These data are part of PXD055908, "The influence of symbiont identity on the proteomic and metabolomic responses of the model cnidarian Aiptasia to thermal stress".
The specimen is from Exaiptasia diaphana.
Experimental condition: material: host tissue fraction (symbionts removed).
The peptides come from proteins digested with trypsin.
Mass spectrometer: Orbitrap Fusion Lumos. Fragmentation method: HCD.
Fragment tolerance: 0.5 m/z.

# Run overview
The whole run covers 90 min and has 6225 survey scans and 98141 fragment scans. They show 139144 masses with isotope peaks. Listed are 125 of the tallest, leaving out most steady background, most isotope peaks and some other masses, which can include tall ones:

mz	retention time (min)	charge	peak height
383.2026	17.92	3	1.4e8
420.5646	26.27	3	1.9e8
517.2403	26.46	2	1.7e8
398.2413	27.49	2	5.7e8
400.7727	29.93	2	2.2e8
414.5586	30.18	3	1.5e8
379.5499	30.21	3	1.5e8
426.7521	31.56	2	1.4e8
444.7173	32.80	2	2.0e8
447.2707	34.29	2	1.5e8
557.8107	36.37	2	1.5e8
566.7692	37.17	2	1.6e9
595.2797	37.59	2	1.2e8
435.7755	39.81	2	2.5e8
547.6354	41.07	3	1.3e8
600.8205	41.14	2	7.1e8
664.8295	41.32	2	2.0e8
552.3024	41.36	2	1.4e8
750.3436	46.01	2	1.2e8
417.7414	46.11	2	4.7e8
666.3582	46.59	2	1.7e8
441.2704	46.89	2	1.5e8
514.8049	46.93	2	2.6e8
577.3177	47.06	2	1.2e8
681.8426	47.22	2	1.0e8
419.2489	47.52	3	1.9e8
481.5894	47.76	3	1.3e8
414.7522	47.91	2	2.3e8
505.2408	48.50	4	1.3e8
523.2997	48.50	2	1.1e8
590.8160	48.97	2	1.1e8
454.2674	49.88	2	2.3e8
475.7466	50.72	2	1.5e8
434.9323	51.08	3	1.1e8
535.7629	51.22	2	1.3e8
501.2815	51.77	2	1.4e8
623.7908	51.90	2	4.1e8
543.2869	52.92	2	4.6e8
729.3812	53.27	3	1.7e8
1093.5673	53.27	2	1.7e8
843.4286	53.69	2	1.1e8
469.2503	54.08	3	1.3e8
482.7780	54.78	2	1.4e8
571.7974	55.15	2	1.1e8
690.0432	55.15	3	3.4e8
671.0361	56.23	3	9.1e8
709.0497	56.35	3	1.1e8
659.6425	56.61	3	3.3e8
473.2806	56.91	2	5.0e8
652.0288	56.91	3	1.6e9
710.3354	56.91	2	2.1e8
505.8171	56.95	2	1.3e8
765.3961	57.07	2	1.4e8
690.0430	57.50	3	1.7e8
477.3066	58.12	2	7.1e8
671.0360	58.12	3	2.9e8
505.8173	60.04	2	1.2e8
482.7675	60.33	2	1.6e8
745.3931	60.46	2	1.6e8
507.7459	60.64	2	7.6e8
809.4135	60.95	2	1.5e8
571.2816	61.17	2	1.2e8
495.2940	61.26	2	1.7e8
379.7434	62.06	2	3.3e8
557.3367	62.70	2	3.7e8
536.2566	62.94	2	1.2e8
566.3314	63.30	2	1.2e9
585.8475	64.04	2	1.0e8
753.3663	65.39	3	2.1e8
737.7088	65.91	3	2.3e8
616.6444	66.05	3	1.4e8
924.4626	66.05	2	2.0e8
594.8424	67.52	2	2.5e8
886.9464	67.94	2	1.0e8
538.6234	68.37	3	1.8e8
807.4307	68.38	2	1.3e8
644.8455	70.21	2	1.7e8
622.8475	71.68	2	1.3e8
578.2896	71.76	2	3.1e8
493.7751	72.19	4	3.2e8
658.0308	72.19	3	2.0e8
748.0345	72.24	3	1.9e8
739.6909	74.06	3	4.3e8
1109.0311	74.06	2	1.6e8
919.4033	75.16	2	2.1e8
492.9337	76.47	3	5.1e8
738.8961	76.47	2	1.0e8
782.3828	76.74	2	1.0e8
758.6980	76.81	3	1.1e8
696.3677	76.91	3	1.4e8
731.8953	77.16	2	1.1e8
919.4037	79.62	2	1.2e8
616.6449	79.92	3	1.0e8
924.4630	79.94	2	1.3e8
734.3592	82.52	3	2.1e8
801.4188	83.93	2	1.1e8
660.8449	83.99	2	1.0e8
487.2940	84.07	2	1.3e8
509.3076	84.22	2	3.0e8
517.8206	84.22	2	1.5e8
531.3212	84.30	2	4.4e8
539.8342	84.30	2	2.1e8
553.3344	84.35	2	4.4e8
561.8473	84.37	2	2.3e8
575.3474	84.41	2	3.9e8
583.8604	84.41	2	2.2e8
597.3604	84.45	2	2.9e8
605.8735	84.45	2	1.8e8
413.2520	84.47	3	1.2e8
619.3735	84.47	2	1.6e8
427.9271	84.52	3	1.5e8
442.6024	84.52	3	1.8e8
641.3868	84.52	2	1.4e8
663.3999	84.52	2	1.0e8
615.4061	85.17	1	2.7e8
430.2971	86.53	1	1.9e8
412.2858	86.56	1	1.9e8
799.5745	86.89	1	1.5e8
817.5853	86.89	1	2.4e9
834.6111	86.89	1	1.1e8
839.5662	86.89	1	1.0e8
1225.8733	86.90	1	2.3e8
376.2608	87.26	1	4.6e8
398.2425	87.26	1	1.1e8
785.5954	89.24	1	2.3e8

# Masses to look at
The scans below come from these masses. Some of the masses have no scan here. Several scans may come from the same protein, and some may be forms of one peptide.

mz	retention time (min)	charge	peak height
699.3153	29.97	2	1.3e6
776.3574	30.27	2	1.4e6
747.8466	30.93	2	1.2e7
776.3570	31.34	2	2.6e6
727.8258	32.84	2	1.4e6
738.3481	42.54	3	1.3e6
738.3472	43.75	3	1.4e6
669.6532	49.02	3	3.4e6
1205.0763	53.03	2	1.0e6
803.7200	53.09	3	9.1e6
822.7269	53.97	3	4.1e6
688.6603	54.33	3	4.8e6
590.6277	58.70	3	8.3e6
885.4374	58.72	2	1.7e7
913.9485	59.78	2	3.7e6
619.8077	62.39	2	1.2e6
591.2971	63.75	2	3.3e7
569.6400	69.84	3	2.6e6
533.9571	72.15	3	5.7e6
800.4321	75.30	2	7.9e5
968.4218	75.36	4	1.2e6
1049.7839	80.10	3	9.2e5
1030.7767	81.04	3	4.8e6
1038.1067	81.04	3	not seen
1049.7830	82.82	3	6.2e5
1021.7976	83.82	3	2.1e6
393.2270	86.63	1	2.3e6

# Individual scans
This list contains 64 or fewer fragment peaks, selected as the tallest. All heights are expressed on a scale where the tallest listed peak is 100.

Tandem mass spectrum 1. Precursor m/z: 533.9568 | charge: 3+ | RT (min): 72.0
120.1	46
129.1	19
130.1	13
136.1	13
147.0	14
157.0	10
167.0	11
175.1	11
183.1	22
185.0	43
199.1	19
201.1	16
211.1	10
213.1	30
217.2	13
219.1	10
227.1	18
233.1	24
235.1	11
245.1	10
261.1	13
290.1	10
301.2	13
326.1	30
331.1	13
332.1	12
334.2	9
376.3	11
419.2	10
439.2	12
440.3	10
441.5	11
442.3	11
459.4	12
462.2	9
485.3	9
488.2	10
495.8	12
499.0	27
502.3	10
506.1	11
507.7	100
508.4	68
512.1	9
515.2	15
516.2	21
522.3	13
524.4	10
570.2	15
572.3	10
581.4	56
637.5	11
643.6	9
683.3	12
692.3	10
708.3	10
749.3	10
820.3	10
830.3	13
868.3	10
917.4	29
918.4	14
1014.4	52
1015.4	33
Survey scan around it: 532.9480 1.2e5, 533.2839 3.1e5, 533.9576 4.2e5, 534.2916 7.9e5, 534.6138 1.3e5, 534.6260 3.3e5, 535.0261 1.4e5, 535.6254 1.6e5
Match: no peptide assigned

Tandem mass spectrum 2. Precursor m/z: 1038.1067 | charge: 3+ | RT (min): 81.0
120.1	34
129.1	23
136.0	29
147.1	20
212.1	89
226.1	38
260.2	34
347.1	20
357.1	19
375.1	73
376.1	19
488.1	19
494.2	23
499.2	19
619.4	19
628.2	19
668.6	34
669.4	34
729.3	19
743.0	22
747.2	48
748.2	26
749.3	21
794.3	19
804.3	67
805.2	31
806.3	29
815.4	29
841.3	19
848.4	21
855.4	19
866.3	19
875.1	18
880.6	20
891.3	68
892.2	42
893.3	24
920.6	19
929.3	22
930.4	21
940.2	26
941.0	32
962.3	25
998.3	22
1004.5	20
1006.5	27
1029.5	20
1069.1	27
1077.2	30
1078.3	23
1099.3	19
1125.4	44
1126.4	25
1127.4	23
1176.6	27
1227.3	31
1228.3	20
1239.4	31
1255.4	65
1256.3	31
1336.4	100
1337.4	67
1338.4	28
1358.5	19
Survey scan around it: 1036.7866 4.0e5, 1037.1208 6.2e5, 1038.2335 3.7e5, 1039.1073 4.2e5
Match: DGPQTFDSQEGAPNYFPNSFSGPC(cam)DDLK with a sodium ion in place of a proton (+21.982 Da); the site is not settled (90%)
Protein: Catalase (A0A913WTG8)
Assignments: 147.1 y1; 260.2 y2; 375.1 y3; 747.2 y6; 804.3 y7; 891.3 y8; 1125.4 y10; 1239.4 y11; 1336.4 y12; 929.3 y16^2+; 1069.1 y19^2+; 1176.6 y21^2+; 1358.5 y24^2+; 499.2 b5; 848.4 b8; 1255.4 b12; 129.1 y1-H2O; 357.1 y3-H2O; 729.3 y6-H2O; 1099.3 a10; 628.2 b6-H2O or b12^2+; 120.1 imm F; 136.0 imm Y; 376.1 y3 iso1; 748.2 y6 iso1; 805.2 y7 iso1; 892.2 y8 iso1; 1126.4 y10 iso1; 1256.3 b12 iso1; 1337.4 y12 iso1

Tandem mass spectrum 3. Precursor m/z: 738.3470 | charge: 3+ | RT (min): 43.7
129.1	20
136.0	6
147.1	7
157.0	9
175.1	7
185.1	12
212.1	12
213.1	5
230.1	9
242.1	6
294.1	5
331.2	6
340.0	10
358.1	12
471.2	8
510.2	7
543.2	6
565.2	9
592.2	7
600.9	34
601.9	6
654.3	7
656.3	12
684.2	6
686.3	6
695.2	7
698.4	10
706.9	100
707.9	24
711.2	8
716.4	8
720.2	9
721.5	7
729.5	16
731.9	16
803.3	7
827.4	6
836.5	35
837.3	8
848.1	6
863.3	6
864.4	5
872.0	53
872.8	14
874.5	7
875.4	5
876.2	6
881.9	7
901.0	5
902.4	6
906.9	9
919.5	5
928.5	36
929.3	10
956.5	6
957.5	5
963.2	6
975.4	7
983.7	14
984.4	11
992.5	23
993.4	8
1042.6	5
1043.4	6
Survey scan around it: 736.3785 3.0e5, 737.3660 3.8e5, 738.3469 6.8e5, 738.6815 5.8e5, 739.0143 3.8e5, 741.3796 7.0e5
Match: (cam)-ATQLAGSDPDYSNRDLYNR (85%)
Protein: Catalase (A0A913WTG8)
Assignments: 175.1 y1; 565.2 y4; 836.5 y6; 600.9 y9^2+; 706.9 y11^2+; 872.0 y15^2+; 928.5 y16^2+; 992.5 y17^2+; 129.1 b1; 230.1 b2; 358.1 b3; 471.2 b4; 686.3 b7; 157.0 y1-H2O; 983.7 y17-H2O^2+; 212.1 b2-H2O; 340.0 b3-H2O; 136.0 imm Y; 837.3 y6 iso1

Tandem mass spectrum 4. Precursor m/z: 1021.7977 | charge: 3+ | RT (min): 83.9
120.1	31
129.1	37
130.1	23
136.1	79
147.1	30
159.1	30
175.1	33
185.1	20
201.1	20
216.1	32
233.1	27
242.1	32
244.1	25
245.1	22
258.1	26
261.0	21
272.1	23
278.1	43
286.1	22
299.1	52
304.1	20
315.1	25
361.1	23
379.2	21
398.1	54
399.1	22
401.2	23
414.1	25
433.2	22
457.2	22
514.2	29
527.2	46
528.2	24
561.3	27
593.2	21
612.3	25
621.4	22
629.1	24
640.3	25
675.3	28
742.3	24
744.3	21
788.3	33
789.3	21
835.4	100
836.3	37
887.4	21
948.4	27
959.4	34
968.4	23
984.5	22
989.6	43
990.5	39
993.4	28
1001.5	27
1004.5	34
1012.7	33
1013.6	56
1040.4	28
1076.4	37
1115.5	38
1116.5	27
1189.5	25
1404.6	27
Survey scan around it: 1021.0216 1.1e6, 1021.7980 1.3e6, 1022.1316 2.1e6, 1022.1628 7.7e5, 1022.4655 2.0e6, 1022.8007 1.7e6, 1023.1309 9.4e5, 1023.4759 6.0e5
Match: YNTADEDNYSQVTNFWNNVLNKEER (99%)
Protein: Catalase (A0A913WTG8)
Assignments: 175.1 y1; 304.1 y2; 433.2 y3; 561.3 y4; 675.3 y5; 788.3 y6; 887.4 y7; 1001.5 y8; 1115.5 y9; 989.6 y16^2+; 278.1 b2; 379.2 b3; 286.1 y2-H2O; 984.5 y8-NH3; 261.0 b2-NH3; 361.1 b3-H2O; 742.3 b13-H2O^2+; 120.1 imm F; 136.1 imm Y; 159.1 imm W; 789.3 y6 iso1; 1116.5 y9 iso1

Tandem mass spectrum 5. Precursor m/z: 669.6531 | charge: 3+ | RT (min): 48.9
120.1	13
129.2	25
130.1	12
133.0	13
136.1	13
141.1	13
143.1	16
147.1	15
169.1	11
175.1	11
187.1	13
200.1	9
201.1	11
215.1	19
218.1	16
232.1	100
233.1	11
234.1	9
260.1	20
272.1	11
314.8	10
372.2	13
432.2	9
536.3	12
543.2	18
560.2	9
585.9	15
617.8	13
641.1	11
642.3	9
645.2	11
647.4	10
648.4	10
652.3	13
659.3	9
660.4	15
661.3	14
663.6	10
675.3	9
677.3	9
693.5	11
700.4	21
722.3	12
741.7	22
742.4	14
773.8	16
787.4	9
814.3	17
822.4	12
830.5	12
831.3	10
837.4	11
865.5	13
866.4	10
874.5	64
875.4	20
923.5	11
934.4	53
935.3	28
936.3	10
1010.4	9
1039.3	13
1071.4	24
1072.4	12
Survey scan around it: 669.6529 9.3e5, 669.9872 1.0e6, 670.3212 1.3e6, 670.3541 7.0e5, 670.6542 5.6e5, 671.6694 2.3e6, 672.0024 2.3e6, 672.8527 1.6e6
Match: C(cam)VSNFTQVHPDYGNGIAK (99%)
Protein: Catalase (A0A913WTG8)
Assignments: 147.1 y1; 218.1 y2; 722.3 y7; 934.4 y9; 1071.4 y10; 536.3 y10^2+; 700.4 y13^2+; 773.8 y14^2+; 874.5 y16^2+; 260.1 b2; 200.1 y2-H2O; 201.1 y2-NH3; 133.0 a1; 232.1 a2; 585.9 y11^2+ or b10^2+; 837.4 y8 or b7; 120.1 imm F; 136.1 imm Y; 935.3 y9 iso1; 1072.4 y10 iso1

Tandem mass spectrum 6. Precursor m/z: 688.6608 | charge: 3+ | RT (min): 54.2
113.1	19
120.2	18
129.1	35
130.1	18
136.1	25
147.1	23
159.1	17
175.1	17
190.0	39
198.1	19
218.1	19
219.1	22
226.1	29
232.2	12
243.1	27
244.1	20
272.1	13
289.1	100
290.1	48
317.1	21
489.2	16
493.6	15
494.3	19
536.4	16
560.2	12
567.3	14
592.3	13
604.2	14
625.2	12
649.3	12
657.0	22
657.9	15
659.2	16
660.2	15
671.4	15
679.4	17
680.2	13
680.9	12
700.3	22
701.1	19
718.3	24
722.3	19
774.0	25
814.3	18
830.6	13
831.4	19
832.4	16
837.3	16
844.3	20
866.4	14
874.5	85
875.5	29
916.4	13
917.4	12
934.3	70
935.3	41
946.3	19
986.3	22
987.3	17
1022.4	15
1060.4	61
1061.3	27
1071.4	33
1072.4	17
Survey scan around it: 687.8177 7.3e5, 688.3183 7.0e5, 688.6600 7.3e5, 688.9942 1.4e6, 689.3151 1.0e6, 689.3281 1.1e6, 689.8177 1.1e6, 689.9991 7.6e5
Compared with scan 5, this peptide measures about 57.02 Da heavier. Shared peaks include scan 5's y2, y7, y9, y10, y10^2+, y13^2+, y14^2+ and y16^2+. Moved by the same mass: that scan's b2 to 317.1.
Match: (cam)-C(cam)VSNFTQVHPDYGNGIAK (70%)
Protein: Catalase (A0A913WTG8), if the peptide is right
Assignments: 147.1 y1; 218.1 y2; 722.3 y7; 837.3 y8; 934.3 y9; 1071.4 y10; 536.4 y10^2+; 700.3 y13^2+; 774.0 y14^2+; 831.4 y15^2+; 874.5 y16^2+; 317.1 b2; 129.1 y1-H2O; 190.0 a1; 289.1 a2; 120.2 imm F; 136.1 imm Y; 935.3 y9 iso1; 1072.4 y10 iso1

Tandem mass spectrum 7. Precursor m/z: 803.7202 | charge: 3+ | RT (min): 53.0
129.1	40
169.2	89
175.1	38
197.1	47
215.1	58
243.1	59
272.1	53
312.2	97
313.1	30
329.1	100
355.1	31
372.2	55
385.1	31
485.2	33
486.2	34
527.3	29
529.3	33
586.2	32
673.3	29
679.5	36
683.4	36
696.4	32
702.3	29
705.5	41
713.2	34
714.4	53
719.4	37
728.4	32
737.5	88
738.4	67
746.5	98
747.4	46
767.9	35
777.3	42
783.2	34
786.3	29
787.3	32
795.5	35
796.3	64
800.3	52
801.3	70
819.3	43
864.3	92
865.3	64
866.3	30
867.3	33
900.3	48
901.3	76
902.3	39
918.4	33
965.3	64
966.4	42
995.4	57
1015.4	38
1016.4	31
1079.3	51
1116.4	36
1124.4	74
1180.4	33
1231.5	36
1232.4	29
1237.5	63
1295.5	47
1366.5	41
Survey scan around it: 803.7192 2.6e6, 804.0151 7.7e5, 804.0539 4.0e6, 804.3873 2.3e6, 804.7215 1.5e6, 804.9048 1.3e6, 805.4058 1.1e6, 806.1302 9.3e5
Match: QC(cam)LTTSAGVPVDTNTSTM(ox)TVGPR (99%)
Protein: Catalase (A0A913WTG8)
Assignments: 175.1 y1; 272.1 y2; 329.1 y3; 529.3 y5; 777.3 y7; 864.3 y8; 965.3 y9; 1079.3 y10; 1180.4 y11; 1295.5 y12; 746.5 y14^2+; 796.3 y15^2+; 819.3 b8; 918.4 b9; 1015.4 b10; 867.3 b17^2+; 673.3 b6-H2O; 900.3 b9-H2O; 865.3 y8 iso1; 966.4 y9 iso1; 1016.4 b10 iso1

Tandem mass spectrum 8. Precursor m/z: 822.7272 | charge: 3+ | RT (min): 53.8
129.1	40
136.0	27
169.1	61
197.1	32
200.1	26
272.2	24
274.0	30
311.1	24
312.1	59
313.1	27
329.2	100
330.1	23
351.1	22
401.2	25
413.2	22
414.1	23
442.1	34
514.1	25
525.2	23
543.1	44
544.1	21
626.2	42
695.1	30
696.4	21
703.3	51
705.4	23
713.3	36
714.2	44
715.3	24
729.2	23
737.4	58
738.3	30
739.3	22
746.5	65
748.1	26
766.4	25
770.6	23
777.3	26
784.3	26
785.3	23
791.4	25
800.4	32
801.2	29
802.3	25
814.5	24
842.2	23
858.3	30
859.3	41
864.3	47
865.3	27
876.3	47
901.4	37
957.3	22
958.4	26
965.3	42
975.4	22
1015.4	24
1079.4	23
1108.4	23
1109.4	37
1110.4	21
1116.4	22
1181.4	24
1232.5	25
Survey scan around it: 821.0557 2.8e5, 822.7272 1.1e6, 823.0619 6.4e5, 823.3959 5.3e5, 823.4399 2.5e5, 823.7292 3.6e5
Match: none found

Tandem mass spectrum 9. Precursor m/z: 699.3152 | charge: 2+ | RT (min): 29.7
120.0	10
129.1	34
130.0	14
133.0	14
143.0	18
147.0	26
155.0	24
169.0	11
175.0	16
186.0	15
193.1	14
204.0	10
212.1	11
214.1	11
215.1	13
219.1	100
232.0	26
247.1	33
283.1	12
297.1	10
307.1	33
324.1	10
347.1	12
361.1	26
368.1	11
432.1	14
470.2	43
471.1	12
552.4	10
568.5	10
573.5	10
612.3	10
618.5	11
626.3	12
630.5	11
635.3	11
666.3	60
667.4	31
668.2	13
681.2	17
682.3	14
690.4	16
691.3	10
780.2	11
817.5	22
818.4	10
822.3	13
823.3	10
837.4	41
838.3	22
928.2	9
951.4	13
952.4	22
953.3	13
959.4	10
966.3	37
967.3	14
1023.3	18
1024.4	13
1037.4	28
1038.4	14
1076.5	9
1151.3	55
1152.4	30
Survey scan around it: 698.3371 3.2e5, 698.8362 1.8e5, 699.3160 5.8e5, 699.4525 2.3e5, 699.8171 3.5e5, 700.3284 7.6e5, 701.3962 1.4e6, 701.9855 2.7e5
Match: M(ox)VNAEGNPVYC(cam)K (99%)
Protein: Catalase (A0A913WTG8)
Assignments: 147.0 y1; 307.1 y2; 470.2 y3; 666.3 y5; 780.2 y6; 837.4 y7; 966.3 y8; 1037.4 y9; 1151.3 y10; 247.1 b2; 361.1 b3; 432.1 b4; 129.1 y1-H2O; 120.0 a1; 219.1 a2; 690.4 precursor-H2O^2+; 471.1 y3 iso1; 667.4 y5 iso1; 838.3 y7 iso1; 967.3 y8 iso1; 1038.4 y9 iso1; 1152.4 y10 iso1

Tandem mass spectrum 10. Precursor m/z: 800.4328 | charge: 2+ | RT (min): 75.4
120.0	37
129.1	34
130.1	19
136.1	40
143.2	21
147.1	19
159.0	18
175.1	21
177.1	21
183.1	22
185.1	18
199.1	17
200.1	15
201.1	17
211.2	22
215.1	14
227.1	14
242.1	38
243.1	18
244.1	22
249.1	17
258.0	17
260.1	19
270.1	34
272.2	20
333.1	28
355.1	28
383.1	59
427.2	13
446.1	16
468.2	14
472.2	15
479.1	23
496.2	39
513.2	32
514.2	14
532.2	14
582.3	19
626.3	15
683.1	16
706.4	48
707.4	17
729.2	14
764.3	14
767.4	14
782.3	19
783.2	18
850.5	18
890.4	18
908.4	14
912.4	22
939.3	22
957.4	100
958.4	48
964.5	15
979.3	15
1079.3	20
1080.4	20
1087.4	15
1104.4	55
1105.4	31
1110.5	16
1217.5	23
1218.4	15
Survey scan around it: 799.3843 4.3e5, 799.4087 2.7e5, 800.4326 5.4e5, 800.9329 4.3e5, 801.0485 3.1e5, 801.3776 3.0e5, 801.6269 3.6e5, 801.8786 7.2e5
Match: (cam)-DPILFPSFIHTQK (55%) / D(cam)PILFPSFIHTQK (20%)
Positional isomers that this scan does not fully resolve.
Protein: Catalase (A0A913WTG8), if the peptide is right
Assignments (top candidate): 147.1 y1; 513.2 y4; 626.3 y5; 957.4 y8; 1104.4 y9; 1217.5 y10; 270.1 b2; 383.1 b3; 496.2 b4; 258.0 y2-NH3; 242.1 a2; 355.1 a3; 468.2 a4; 479.1 y8^2+ or b4-NH3; 1087.4 b9 or y9-NH3; 120.0 imm F; 514.2 y4 iso1; 958.4 y8 iso1; 1105.4 y9 iso1; 1218.4 y10 iso1

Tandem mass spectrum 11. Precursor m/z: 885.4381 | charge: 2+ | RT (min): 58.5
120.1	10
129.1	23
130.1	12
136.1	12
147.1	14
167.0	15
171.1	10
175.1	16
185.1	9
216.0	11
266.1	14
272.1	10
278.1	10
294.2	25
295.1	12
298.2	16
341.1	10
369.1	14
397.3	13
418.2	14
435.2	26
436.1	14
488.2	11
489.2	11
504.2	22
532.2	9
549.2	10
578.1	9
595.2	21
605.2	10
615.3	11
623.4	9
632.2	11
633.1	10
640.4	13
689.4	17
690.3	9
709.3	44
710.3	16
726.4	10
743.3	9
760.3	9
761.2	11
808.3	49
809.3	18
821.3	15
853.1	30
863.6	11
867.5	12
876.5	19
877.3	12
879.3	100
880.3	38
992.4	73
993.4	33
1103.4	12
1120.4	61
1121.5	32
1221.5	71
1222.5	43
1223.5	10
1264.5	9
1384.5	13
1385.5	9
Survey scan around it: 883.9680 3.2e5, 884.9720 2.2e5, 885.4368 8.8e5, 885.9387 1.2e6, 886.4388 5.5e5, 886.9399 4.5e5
Match: LGTNYTQLAVNC(cam)PYR (99%)
Protein: Catalase (A0A913WTG8)
Assignments: 175.1 y1; 435.2 y3; 595.2 y4; 709.3 y5; 808.3 y6; 879.3 y7; 992.4 y8; 1120.4 y9; 1221.5 y10; 1384.5 y11; 171.1 b2; 272.1 b3; 549.2 b5; 418.2 y3-NH3; 578.1 y4-NH3; 1103.4 y9-NH3; 369.1 b4-NH3; 532.2 b5-NH3; 632.2 b6-H2O; 760.3 b7-H2O; 761.2 b7-NH3; 876.5 precursor-H2O^2+; 136.1 imm Y; 710.3 y5 iso1; 809.3 y6 iso1; 880.3 y7 iso1; 993.4 y8 iso1; 1121.5 y9 iso1; 1222.5 y10 iso1; 1385.5 y11 iso1

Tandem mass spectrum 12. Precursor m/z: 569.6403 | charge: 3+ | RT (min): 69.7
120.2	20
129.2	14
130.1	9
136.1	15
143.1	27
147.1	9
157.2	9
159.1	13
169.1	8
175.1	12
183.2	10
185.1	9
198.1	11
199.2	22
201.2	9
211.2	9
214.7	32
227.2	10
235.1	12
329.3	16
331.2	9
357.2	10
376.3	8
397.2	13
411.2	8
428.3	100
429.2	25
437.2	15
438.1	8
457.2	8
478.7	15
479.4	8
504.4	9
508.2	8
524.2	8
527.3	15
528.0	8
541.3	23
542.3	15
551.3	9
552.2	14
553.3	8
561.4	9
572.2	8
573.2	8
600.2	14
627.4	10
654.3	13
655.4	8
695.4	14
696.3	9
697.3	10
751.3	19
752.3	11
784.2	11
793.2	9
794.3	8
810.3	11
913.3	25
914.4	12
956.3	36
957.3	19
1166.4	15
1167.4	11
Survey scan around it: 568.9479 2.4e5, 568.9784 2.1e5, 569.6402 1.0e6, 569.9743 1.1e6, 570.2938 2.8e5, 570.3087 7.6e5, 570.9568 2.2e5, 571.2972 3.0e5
Match: (cam)-IWPHSDYPLIPVGR (65%)
Protein: Catalase (A0A913WTG8), if the peptide is right
Assignments: 175.1 y1; 331.2 y3; 428.3 y4; 214.7 y4^2+; 541.3 y5; 654.3 y6; 751.3 y7; 376.3 y7^2+; 627.4 y11^2+; 357.2 b2; 793.2 b6; 397.2 b6^2+; 956.3 b7; 478.7 b7^2+; 527.3 b8^2+; 1166.4 b9; 411.2 y4-NH3; 524.2 y5-NH3; 573.2 b4-H2O; 136.1 imm Y; 159.1 imm W; 429.2 y4 iso1; 752.3 y7 iso1; 957.3 b7 iso1; 1167.4 b9 iso1

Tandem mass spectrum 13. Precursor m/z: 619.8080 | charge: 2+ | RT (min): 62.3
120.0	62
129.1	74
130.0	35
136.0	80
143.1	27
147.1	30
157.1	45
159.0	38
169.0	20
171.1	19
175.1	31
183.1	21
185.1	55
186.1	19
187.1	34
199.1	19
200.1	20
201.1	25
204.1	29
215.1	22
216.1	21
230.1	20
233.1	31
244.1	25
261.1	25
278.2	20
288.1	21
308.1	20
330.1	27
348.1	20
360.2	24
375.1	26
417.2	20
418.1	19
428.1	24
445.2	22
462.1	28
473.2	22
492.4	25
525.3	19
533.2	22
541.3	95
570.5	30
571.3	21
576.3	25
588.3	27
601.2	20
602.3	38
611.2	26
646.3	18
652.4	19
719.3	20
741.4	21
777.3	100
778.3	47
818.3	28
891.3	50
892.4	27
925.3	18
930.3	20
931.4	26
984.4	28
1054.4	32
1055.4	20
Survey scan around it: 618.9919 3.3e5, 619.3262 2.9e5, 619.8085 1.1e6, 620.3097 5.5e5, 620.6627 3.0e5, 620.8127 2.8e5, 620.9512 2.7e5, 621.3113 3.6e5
Match: SPYNPFD(cam)LTK (50%)
Protein: Catalase (A0A913WTG8), if the peptide is right
Assignments: 147.1 y1; 533.2 y4; 777.3 y6; 891.3 y7; 1054.4 y8; 576.3 y9^2+; 185.1 b2; 348.1 b3; 462.1 b4; 129.1 y1-H2O; 230.1 y2-H2O; 330.1 b3-H2O; 445.2 b4-NH3; 157.1 a2; 120.0 imm F; 136.0 imm Y; 778.3 y6 iso1; 892.4 y7 iso1; 1055.4 y8 iso1

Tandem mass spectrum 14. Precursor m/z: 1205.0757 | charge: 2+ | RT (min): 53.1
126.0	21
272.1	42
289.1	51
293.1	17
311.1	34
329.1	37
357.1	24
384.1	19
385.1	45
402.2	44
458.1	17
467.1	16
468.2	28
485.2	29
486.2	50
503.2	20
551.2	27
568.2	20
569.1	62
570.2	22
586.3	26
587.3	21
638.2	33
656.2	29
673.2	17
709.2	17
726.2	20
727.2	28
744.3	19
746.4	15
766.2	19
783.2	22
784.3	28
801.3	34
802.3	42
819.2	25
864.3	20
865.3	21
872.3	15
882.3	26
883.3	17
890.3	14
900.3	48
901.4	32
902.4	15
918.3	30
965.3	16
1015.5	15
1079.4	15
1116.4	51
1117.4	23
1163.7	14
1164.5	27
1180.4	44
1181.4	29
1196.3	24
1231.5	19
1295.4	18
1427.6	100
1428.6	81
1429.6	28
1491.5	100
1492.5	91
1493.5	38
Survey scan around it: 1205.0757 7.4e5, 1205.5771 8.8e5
The same neutral mass as scan 7, in a different charge state and at about the same time. Recurring here: that scan's y2, y3, y8, y9, y10, y11, y12 and y14^2+.
Match: QC(cam)LTTSAGVPVDTNTSTM(ox)TVGPR (99%)
Protein: Catalase (A0A913WTG8)
Assignments: 272.1 y2; 329.1 y3; 864.3 y8; 965.3 y9; 1079.4 y10; 1180.4 y11; 1295.4 y12; 1491.5 y14; 746.4 y14^2+; 289.1 b2; 402.2 b3; 503.2 b4; 819.2 b8; 918.3 b9; 1015.5 b10; 311.1 y3-H2O; 384.1 b3-H2O; 385.1 b3-NH3; 485.2 b4-H2O; 486.2 b4-NH3; 586.3 b5-H2O; 673.2 b6-H2O; 744.3 b7-H2O; 801.3 b8-H2O; 802.3 b8-NH3; 900.3 b9-H2O; 1427.6 b14-NH3; 890.3 a9; 1196.3 precursor-H2O^2+; 901.4 b9-H2O iso1; 1181.4 y11 iso1; 1428.6 b14-NH3 iso1; 1492.5 y14 iso1

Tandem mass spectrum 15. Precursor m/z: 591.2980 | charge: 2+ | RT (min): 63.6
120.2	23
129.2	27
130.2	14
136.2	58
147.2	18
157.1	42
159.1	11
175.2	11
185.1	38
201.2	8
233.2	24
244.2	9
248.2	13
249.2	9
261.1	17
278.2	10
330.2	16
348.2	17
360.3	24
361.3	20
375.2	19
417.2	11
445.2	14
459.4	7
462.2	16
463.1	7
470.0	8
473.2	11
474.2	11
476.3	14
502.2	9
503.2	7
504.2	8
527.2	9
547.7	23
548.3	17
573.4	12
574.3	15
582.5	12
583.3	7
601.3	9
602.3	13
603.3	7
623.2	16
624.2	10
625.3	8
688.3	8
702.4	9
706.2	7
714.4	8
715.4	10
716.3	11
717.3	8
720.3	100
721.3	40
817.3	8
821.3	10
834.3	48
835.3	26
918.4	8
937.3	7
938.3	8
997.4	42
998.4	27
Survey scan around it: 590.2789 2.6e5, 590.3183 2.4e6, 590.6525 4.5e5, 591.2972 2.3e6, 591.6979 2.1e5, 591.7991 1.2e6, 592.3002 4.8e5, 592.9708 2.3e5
Match: SPYNPFDLTK (99%)
Protein: Catalase (A0A913WTG8)
Assignments: 147.2 y1; 248.2 y2; 476.3 y4; 623.2 y5; 720.3 y6; 834.3 y7; 997.4 y8; 185.1 b2; 348.2 b3; 462.2 b4; 706.2 b6; 821.3 b7; 459.4 y4-NH3; 702.4 y6-H2O; 817.3 y7-NH3; 330.2 b3-H2O; 445.2 b4-NH3; 688.3 b6-H2O; 157.1 a2; 582.5 precursor-H2O^2+; 120.2 imm F; 136.2 imm Y; 721.3 y6 iso1; 835.3 y7 iso1; 998.4 y8 iso1

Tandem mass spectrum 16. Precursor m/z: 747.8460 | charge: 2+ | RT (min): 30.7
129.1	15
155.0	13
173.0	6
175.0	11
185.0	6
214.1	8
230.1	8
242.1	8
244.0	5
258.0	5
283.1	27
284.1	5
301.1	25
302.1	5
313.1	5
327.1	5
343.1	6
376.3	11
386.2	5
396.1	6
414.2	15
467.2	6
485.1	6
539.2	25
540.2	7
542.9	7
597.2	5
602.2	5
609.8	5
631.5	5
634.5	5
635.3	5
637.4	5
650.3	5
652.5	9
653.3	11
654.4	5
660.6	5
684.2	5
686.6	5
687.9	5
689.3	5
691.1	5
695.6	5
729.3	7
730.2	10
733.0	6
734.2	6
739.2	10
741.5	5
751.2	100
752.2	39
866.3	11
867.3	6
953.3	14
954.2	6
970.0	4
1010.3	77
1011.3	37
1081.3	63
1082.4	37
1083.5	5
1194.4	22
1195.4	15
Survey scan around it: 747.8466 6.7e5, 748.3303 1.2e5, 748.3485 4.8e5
Match: ATQLAGSDPDYSNR (99%)
Protein: Catalase (A0A913WTG8)
Assignments: 175.0 y1; 376.3 y3; 539.2 y4; 751.2 y6; 866.3 y7; 953.3 y8; 1010.3 y9; 1081.3 y10; 1194.4 y11; 173.0 b2; 301.1 b3; 414.2 b4; 485.1 b5; 734.2 y6-NH3; 155.0 b2-H2O; 283.1 b3-H2O; 396.1 b4-H2O; 467.2 b5-H2O; 386.2 a4; 540.2 y4 iso1; 752.2 y6 iso1; 867.3 y7 iso1; 954.2 y8 iso1; 1011.3 y9 iso1; 1082.4 y10 iso1; 1195.4 y11 iso1

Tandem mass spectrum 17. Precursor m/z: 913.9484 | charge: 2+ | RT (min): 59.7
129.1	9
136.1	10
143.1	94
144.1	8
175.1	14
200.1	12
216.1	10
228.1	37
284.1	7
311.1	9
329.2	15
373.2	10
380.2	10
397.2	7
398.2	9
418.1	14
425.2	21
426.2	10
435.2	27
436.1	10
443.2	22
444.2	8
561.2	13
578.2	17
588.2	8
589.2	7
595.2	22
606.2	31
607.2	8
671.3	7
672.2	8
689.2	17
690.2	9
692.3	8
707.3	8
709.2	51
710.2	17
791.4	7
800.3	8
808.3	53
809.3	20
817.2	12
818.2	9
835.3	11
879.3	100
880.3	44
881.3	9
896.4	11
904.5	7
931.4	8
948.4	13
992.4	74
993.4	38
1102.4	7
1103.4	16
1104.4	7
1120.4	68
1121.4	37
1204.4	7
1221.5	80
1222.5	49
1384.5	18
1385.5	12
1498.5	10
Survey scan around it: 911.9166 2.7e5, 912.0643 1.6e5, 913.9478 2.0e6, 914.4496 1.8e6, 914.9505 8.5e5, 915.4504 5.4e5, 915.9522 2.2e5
Match: (cam)-LGTNYTQLAVNC(cam)PYR (25%)
Protein: Catalase (A0A913WTG8), if the peptide is right
Assignments: 175.1 y1; 435.2 y3; 595.2 y4; 709.2 y5; 808.3 y6; 879.3 y7; 992.4 y8; 1120.4 y9; 561.2 y9^2+; 1221.5 y10; 1384.5 y11; 1498.5 y12; 800.3 y13^2+; 228.1 b2; 329.2 b3; 443.2 b4; 606.2 b5; 707.3 b6; 835.3 b7; 948.4 b8; 418.1 y3-NH3; 692.3 y5-NH3; 1102.4 y9-H2O; 1103.4 y9-NH3; 311.1 b3-H2O; 425.2 b4-H2O; 588.2 b5-H2O; 689.2 b6-H2O; 817.2 b7-H2O; 931.4 b8-NH3; 143.1 a1; 200.1 a2; 578.2 y4-NH3 or a5; 136.1 imm Y; 436.1 y3 iso1; 444.2 b4 iso1; 607.2 b5 iso1; 710.2 y5 iso1; 809.3 y6 iso1; 880.3 y7 iso1; 993.4 y8 iso1; 1104.4 y9-NH3 iso1; 1121.4 y9 iso1; 1222.5 y10 iso1; 1385.5 y11 iso1

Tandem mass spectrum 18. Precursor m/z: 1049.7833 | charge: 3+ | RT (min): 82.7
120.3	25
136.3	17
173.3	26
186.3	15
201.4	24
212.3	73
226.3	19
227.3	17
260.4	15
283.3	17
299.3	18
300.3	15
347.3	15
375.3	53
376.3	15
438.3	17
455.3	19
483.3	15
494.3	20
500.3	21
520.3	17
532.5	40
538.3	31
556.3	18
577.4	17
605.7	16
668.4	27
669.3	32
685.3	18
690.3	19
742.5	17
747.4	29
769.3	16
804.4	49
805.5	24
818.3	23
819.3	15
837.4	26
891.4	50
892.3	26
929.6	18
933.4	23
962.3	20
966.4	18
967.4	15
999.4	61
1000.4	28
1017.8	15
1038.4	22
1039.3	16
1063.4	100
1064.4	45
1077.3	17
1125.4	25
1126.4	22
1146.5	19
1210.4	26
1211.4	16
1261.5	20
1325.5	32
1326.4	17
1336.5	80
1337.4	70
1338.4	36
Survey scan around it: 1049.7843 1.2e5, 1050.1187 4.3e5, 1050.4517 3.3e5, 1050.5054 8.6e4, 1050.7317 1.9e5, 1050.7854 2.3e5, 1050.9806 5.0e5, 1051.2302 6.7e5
Against scan 2, the neutral mass is about 35.03 Da heavier. The peaks in common include that scan's y2, y3, y6, y7, y8, y10, y12 and y16^2+.
Match: (cam)-DGPQTFDSQEGAPNYFPNSFSGPC(cam)DDLK (50%) / D(cam)GPQTFDSQEGAPNYFPNSFSGPC(cam)DDLK (20%)
Positional isomers that this scan does not fully resolve.
Protein: Catalase (A0A913WTG8), if the peptide is right
Assignments (top candidate): 260.4 y2; 375.3 y3; 747.4 y6; 804.4 y7; 891.4 y8; 1038.4 y9; 1125.4 y10; 1336.5 y12; 929.6 y16^2+; 455.3 b4; 556.3 b5; 818.3 b7; 538.3 b5-H2O; 685.3 b6-H2O; 299.3 a3; 742.5 b14-H2O^2+ or y13^2+; 136.3 imm Y; 376.3 y3 iso1; 805.5 y7 iso1; 819.3 b7 iso1; 892.3 y8 iso1; 1039.3 y9 iso1; 1126.4 y10 iso1; 1337.4 y12 iso1

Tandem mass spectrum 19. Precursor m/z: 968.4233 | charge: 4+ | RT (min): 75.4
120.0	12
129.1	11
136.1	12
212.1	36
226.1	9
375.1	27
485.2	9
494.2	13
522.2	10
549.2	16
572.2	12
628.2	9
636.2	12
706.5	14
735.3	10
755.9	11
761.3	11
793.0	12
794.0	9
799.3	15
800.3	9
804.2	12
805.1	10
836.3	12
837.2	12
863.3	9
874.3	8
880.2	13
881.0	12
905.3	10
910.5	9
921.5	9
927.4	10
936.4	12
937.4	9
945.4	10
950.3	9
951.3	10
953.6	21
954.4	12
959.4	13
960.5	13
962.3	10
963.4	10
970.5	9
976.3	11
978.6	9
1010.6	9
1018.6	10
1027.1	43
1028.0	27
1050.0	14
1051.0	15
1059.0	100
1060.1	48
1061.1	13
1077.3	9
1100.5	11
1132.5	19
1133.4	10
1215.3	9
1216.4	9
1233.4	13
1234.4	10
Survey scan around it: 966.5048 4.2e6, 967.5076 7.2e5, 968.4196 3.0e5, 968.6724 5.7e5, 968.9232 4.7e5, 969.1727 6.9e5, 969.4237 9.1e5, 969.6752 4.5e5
Match: DGPQTFDSQEGAPNYFPNSFSGPC(cam)DDLKYSPSAM(ox)K (90%)
Protein: Catalase (A0A913WTG8)
Assignments: 549.2 y5; 636.2 y6; 799.3 y7; 927.4 y8; 793.0 y14^2+; 836.3 y15^2+; 953.6 y17^2+; 1010.6 y18^2+; 1059.0 y19^2+; 706.5 y19^3+; 1132.5 y20^2+; 880.2 y23^3+; 761.3 b7; 976.3 b9; 1233.4 b12; 1027.1 b19^2+; 1100.5 b20^2+; 129.1 y1-H2O; 628.2 b6-H2O; 1215.3 b12-H2O; 120.0 imm F; 136.1 imm Y; 800.3 y7 iso1; 1234.4 b12 iso1

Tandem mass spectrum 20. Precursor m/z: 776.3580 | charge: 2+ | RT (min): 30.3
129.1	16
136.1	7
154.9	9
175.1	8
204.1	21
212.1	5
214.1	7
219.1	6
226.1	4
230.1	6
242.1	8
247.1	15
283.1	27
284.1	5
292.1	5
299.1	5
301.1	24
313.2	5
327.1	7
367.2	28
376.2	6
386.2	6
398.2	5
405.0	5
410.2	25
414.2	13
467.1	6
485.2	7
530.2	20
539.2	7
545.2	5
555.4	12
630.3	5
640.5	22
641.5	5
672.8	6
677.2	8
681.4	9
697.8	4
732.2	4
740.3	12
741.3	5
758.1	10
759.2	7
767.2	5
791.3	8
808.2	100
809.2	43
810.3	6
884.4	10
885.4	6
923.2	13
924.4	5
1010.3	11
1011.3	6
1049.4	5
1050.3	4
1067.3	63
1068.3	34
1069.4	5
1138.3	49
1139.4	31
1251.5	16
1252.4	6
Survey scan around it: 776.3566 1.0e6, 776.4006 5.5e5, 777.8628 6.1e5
Against scan 16, the neutral mass is about 57.02 Da heavier. Shared peaks include that scan's b3, b4, b5, y1, y3 and y4. Shifted by that mass: scan 16's y6 to 808.2, y7 to 923.2, y8 to 1010.3, y9 to 1067.3, y10 to 1138.3.
Match: ATQLAGSDPD(cam)YSNR (75%)
Protein: Catalase (A0A913WTG8), if the peptide is right
Assignments: 175.1 y1; 376.2 y3; 539.2 y4; 808.2 y6; 923.2 y7; 1010.3 y8; 1067.3 y9; 1138.3 y10; 1251.5 y11; 301.1 b3; 414.2 b4; 485.2 b5; 791.3 y6-NH3; 1049.4 y9-H2O; 681.4 y12-H2O^2+; 154.9 b2-H2O; 283.1 b3-H2O; 467.1 b5-H2O; 386.2 a4; 767.2 precursor-H2O^2+; 136.1 imm Y; 809.2 y6 iso1; 924.4 y7 iso1; 1011.3 y8 iso1; 1068.3 y9 iso1; 1139.4 y10 iso1; 1252.4 y11 iso1

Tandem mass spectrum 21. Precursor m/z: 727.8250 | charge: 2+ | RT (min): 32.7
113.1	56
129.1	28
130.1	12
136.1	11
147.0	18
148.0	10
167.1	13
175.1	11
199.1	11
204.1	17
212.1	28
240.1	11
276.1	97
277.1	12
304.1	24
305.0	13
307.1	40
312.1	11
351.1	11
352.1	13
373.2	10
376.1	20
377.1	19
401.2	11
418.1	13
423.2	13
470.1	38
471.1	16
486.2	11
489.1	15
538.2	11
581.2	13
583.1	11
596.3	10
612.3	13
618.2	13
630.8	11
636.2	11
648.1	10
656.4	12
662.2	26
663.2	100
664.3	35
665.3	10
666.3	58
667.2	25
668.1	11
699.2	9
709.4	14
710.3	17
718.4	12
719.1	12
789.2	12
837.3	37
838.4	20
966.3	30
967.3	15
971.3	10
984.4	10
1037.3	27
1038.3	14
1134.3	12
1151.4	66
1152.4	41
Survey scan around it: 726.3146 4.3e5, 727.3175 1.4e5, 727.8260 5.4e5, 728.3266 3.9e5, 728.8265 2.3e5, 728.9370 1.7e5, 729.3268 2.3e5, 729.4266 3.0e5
Relative to scan 9, this peptide measures about 57.02 Da heavier. The peaks in common include scan 9's y1, y2, y3, y5, y7, y8, y9 and y10. Moved by the same mass: scan 9's b2 to 304.1, b3 to 418.1, b4 to 489.1.
Match: (cam)-M(ox)VNAEGNPVYC(cam)K (50%)
Protein: Catalase (A0A913WTG8), if the peptide is right
Assignments: 147.0 y1; 307.1 y2; 470.1 y3; 666.3 y5; 837.3 y7; 966.3 y8; 1037.3 y9; 1151.4 y10; 304.1 b2; 418.1 b3; 489.1 b4; 618.2 b5; 789.2 b7; 129.1 y1-H2O; 401.2 b3-NH3; 276.1 a2; 136.1 imm Y; 667.2 y5 iso1; 838.4 y7 iso1; 967.3 y8 iso1; 1038.3 y9 iso1; 1152.4 y10 iso1

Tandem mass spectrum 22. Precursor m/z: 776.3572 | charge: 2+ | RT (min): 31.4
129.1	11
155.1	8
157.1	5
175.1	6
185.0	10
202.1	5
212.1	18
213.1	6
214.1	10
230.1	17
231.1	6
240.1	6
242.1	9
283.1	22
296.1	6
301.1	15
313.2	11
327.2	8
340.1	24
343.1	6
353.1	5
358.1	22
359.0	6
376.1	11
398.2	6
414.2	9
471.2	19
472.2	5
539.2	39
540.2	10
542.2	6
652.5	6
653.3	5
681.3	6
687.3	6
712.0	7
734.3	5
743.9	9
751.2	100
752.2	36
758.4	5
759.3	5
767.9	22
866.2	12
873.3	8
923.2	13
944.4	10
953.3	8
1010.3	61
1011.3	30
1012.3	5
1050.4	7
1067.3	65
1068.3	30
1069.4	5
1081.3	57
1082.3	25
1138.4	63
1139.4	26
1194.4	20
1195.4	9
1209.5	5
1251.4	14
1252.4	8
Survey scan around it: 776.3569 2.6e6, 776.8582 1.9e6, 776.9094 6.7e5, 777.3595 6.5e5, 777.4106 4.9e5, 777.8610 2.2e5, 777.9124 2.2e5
Relative to scan 16, the neutral mass is about 57.02 Da heavier. The peaks in common include that scan's y3, y4, y6, y7, y8, y9, y10 and y11. Moved by the same mass: that scan's b2 to 230.1, b3 to 358.1, b4 to 471.2, b5 to 542.2.
Match: (cam)-ATQLAGSDPDYSNR (85%)
Protein: Catalase (A0A913WTG8)
Assignments: 175.1 y1; 376.1 y3; 539.2 y4; 751.2 y6; 866.2 y7; 953.3 y8; 1010.3 y9; 1081.3 y10; 1194.4 y11; 129.1 b1; 230.1 b2; 358.1 b3; 471.2 b4; 542.2 b5; 157.1 y1-H2O; 734.3 y6-NH3; 212.1 b2-H2O; 340.1 b3-H2O; 202.1 a2; 472.2 b4 iso1; 540.2 y4 iso1; 752.2 y6 iso1; 1011.3 y9 iso1; 1082.3 y10 iso1; 1195.4 y11 iso1

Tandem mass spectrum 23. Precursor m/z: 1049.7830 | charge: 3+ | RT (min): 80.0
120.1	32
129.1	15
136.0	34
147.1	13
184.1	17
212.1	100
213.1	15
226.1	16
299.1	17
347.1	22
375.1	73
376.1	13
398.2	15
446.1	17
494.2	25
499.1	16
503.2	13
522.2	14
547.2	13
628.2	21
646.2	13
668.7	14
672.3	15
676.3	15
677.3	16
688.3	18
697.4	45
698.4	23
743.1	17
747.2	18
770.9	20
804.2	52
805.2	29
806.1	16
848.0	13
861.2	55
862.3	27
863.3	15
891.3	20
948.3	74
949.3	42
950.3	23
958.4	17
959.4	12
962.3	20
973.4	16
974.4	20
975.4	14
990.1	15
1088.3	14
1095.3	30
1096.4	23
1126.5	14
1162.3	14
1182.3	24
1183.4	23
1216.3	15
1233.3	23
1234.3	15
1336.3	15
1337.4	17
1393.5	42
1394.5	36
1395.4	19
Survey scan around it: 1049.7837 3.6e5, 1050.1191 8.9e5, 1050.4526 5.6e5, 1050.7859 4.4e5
Compared with scan 2, the neutral mass is about 35.03 Da heavier. Recurring here: scan 2's b5, y1 and y3.
Match: DGPQTFDSQEGAPNYFPNSFSGPC(cam)D(cam)DLK (60%) / DGPQTFDSQEGAPNYFPNSFSGPC(cam)DD(cam)LK (15%)
Positional isomers that this scan does not fully resolve.
Protein: Catalase (A0A913WTG8), if the peptide is right
Assignments (top candidate): 147.1 y1; 375.1 y3; 547.2 y4; 804.2 y6; 861.2 y7; 948.3 y8; 1095.3 y9; 1182.3 y10; 1393.5 y12; 697.4 y12^2+; 770.9 y13^2+; 398.2 b4; 499.1 b5; 646.2 b6; 1162.3 b11; 1233.3 b12; 628.2 b6-H2O; 743.1 b7-H2O; 1088.3 b10-NH3; 1216.3 b12-NH3; 974.4 b18-H2O^2+; 120.1 imm F; 136.0 imm Y; 376.1 y3 iso1; 805.2 y6 iso1; 862.3 y7 iso1; 949.3 y8 iso1; 1096.4 y9 iso1; 1234.3 b12 iso1; 1394.5 y12 iso1

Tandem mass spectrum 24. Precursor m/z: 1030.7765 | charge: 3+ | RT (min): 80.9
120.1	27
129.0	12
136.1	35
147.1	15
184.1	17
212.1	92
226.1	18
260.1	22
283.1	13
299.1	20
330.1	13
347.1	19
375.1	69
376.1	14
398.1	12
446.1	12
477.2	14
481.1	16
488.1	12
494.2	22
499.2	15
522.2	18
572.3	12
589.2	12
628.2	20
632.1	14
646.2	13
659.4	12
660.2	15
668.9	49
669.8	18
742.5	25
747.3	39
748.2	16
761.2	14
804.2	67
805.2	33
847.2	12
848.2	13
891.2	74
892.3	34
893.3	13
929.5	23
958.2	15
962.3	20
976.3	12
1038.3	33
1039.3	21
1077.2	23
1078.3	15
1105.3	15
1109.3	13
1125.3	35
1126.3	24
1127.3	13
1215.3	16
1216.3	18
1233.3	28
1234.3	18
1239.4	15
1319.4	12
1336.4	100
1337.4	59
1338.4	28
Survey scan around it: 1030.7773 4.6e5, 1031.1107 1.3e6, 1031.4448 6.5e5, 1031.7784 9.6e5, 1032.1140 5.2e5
Compared with scan 2, the neutral mass is about 21.99 Da lighter. Shared peaks include that scan's y3, y6, y7, y8, y10, y11, y12 and y16^2+. Moved by the same mass: scan 2's b12 to 1233.3.
Match: DGPQTFDSQEGAPNYFPNSFSGPC(cam)DDLK (99%)
Protein: Catalase (A0A913WTG8)
Assignments: 147.1 y1; 260.1 y2; 375.1 y3; 747.3 y6; 804.2 y7; 891.2 y8; 446.1 y8^2+; 1038.3 y9; 1125.3 y10; 1239.4 y11; 1336.4 y12; 668.9 y12^2+; 929.5 y16^2+; 398.1 b4; 499.2 b5; 646.2 b6; 761.2 b7; 848.2 b8; 976.3 b9; 1105.3 b10; 1233.3 b12; 129.0 y1-H2O; 632.1 y5-H2O; 1319.4 y12-NH3; 481.1 b5-H2O; 628.2 b6-H2O; 958.2 b9-H2O; 1215.3 b12-H2O; 1216.3 b12-NH3; 120.1 imm F; 136.1 imm Y; 376.1 y3 iso1; 748.2 y6 iso1; 805.2 y7 iso1; 892.3 y8 iso1; 1039.3 y9 iso1; 1126.3 y10 iso1; 1234.3 b12 iso1; 1337.4 y12 iso1

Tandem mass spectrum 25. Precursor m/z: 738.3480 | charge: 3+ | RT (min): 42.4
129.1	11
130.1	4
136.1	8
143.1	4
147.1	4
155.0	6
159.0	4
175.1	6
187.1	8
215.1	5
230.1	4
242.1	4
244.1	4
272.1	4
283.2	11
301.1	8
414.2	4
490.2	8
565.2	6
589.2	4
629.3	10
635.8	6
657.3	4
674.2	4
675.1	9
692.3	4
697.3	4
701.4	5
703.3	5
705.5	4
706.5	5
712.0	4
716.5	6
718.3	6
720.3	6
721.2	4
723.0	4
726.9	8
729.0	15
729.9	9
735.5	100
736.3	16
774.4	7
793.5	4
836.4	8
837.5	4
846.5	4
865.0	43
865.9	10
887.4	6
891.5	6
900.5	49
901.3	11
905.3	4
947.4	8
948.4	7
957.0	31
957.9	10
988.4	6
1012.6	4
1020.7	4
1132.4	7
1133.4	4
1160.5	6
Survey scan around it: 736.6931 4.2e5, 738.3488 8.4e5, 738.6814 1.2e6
Compared with scan 16, the neutral mass is about 718.34 Da heavier. Shared peaks include that scan's b3, b4 and y1.
Match: ATQLAGSDPDYSNRD(cam)LYNR (55%) / ATQLAGSDPD(cam)YSNRDLYNR (10%)
Positional isomers that this scan does not fully resolve.
Protein: Catalase (A0A913WTG8), if the peptide is right
Assignments (top candidate): 175.1 y1; 735.5 y11^2+; 836.4 y13^2+; 865.0 y14^2+; 900.5 y15^2+; 957.0 y16^2+; 301.1 b3; 414.2 b4; 720.3 y5-NH3; 675.1 y17-H2O^3+; 283.2 b3-H2O or y4^2+; 629.3 b7 or y9^2+; 136.1 imm Y

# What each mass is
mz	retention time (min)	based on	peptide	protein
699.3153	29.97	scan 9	M(ox)VNAEGNPVYC(cam)K	Catalase (A0A913WTG8)
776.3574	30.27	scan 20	ATQLAGSDPD(cam)YSNR (uncertain)	Catalase (A0A913WTG8), if the peptide is right
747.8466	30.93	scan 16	ATQLAGSDPDYSNR	Catalase (A0A913WTG8)
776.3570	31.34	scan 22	(cam)-ATQLAGSDPDYSNR	Catalase (A0A913WTG8)
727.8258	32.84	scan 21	(cam)-M(ox)VNAEGNPVYC(cam)K (uncertain)	Catalase (A0A913WTG8), if the peptide is right
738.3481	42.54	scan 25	ATQLAGSDPDYSNRD(cam)LYNR (uncertain)	Catalase (A0A913WTG8), if the peptide is right
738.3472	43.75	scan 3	(cam)-ATQLAGSDPDYSNRDLYNR	Catalase (A0A913WTG8)
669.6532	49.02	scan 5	C(cam)VSNFTQVHPDYGNGIAK	Catalase (A0A913WTG8)
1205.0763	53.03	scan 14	QC(cam)LTTSAGVPVDTNTSTM(ox)TVGPR	Catalase (A0A913WTG8)
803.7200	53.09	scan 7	QC(cam)LTTSAGVPVDTNTSTM(ox)TVGPR	Catalase (A0A913WTG8)
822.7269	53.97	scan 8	not assigned	-
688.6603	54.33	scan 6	(cam)-C(cam)VSNFTQVHPDYGNGIAK (uncertain)	Catalase (A0A913WTG8), if the peptide is right
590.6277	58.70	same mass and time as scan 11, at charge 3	LGTNYTQLAVNC(cam)PYR	Catalase (A0A913WTG8)
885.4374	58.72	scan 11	LGTNYTQLAVNC(cam)PYR	Catalase (A0A913WTG8)
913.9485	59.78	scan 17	(cam)-LGTNYTQLAVNC(cam)PYR (only a guess)	Catalase (A0A913WTG8), if the peptide is right
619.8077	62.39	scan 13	SPYNPFD(cam)LTK (uncertain)	Catalase (A0A913WTG8), if the peptide is right
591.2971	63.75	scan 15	SPYNPFDLTK	Catalase (A0A913WTG8)
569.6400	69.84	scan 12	(cam)-IWPHSDYPLIPVGR (uncertain)	Catalase (A0A913WTG8), if the peptide is right
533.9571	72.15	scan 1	not assigned	-
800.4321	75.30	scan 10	(cam)-DPILFPSFIHTQK (uncertain)	Catalase (A0A913WTG8), if the peptide is right
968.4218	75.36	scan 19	DGPQTFDSQEGAPNYFPNSFSGPC(cam)DDLKYSPSAM(ox)K	Catalase (A0A913WTG8)
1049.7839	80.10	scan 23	DGPQTFDSQEGAPNYFPNSFSGPC(cam)D(cam)DLK (uncertain)	Catalase (A0A913WTG8), if the peptide is right
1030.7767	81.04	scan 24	DGPQTFDSQEGAPNYFPNSFSGPC(cam)DDLK	Catalase (A0A913WTG8)
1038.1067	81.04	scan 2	DGPQTFDSQEGAPNYFPNSFSGPC(cam)DDLK + a sodium ion in place of a proton (+21.982 Da) (site open)	Catalase (A0A913WTG8)
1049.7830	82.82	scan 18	(cam)-DGPQTFDSQEGAPNYFPNSFSGPC(cam)DDLK (uncertain)	Catalase (A0A913WTG8), if the peptide is right
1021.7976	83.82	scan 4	YNTADEDNYSQVTNFWNNVLNKEER	Catalase (A0A913WTG8)
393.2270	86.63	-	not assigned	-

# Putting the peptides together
- Scans 2, 3, 4, 5, 7, 9, 11, 14, 15, 16, 19, 22 and 24: 10 peptides of Catalase (A0A913WTG8). These scans cover residues 23-45, 220-231, 248-266, 290-299, 364-378, 387-421, 429-453 and 475-492 of its 509 residues. Scans 6, 10, 12, 13, 17, 18, 20, 21, 23 and 25 may belong here too.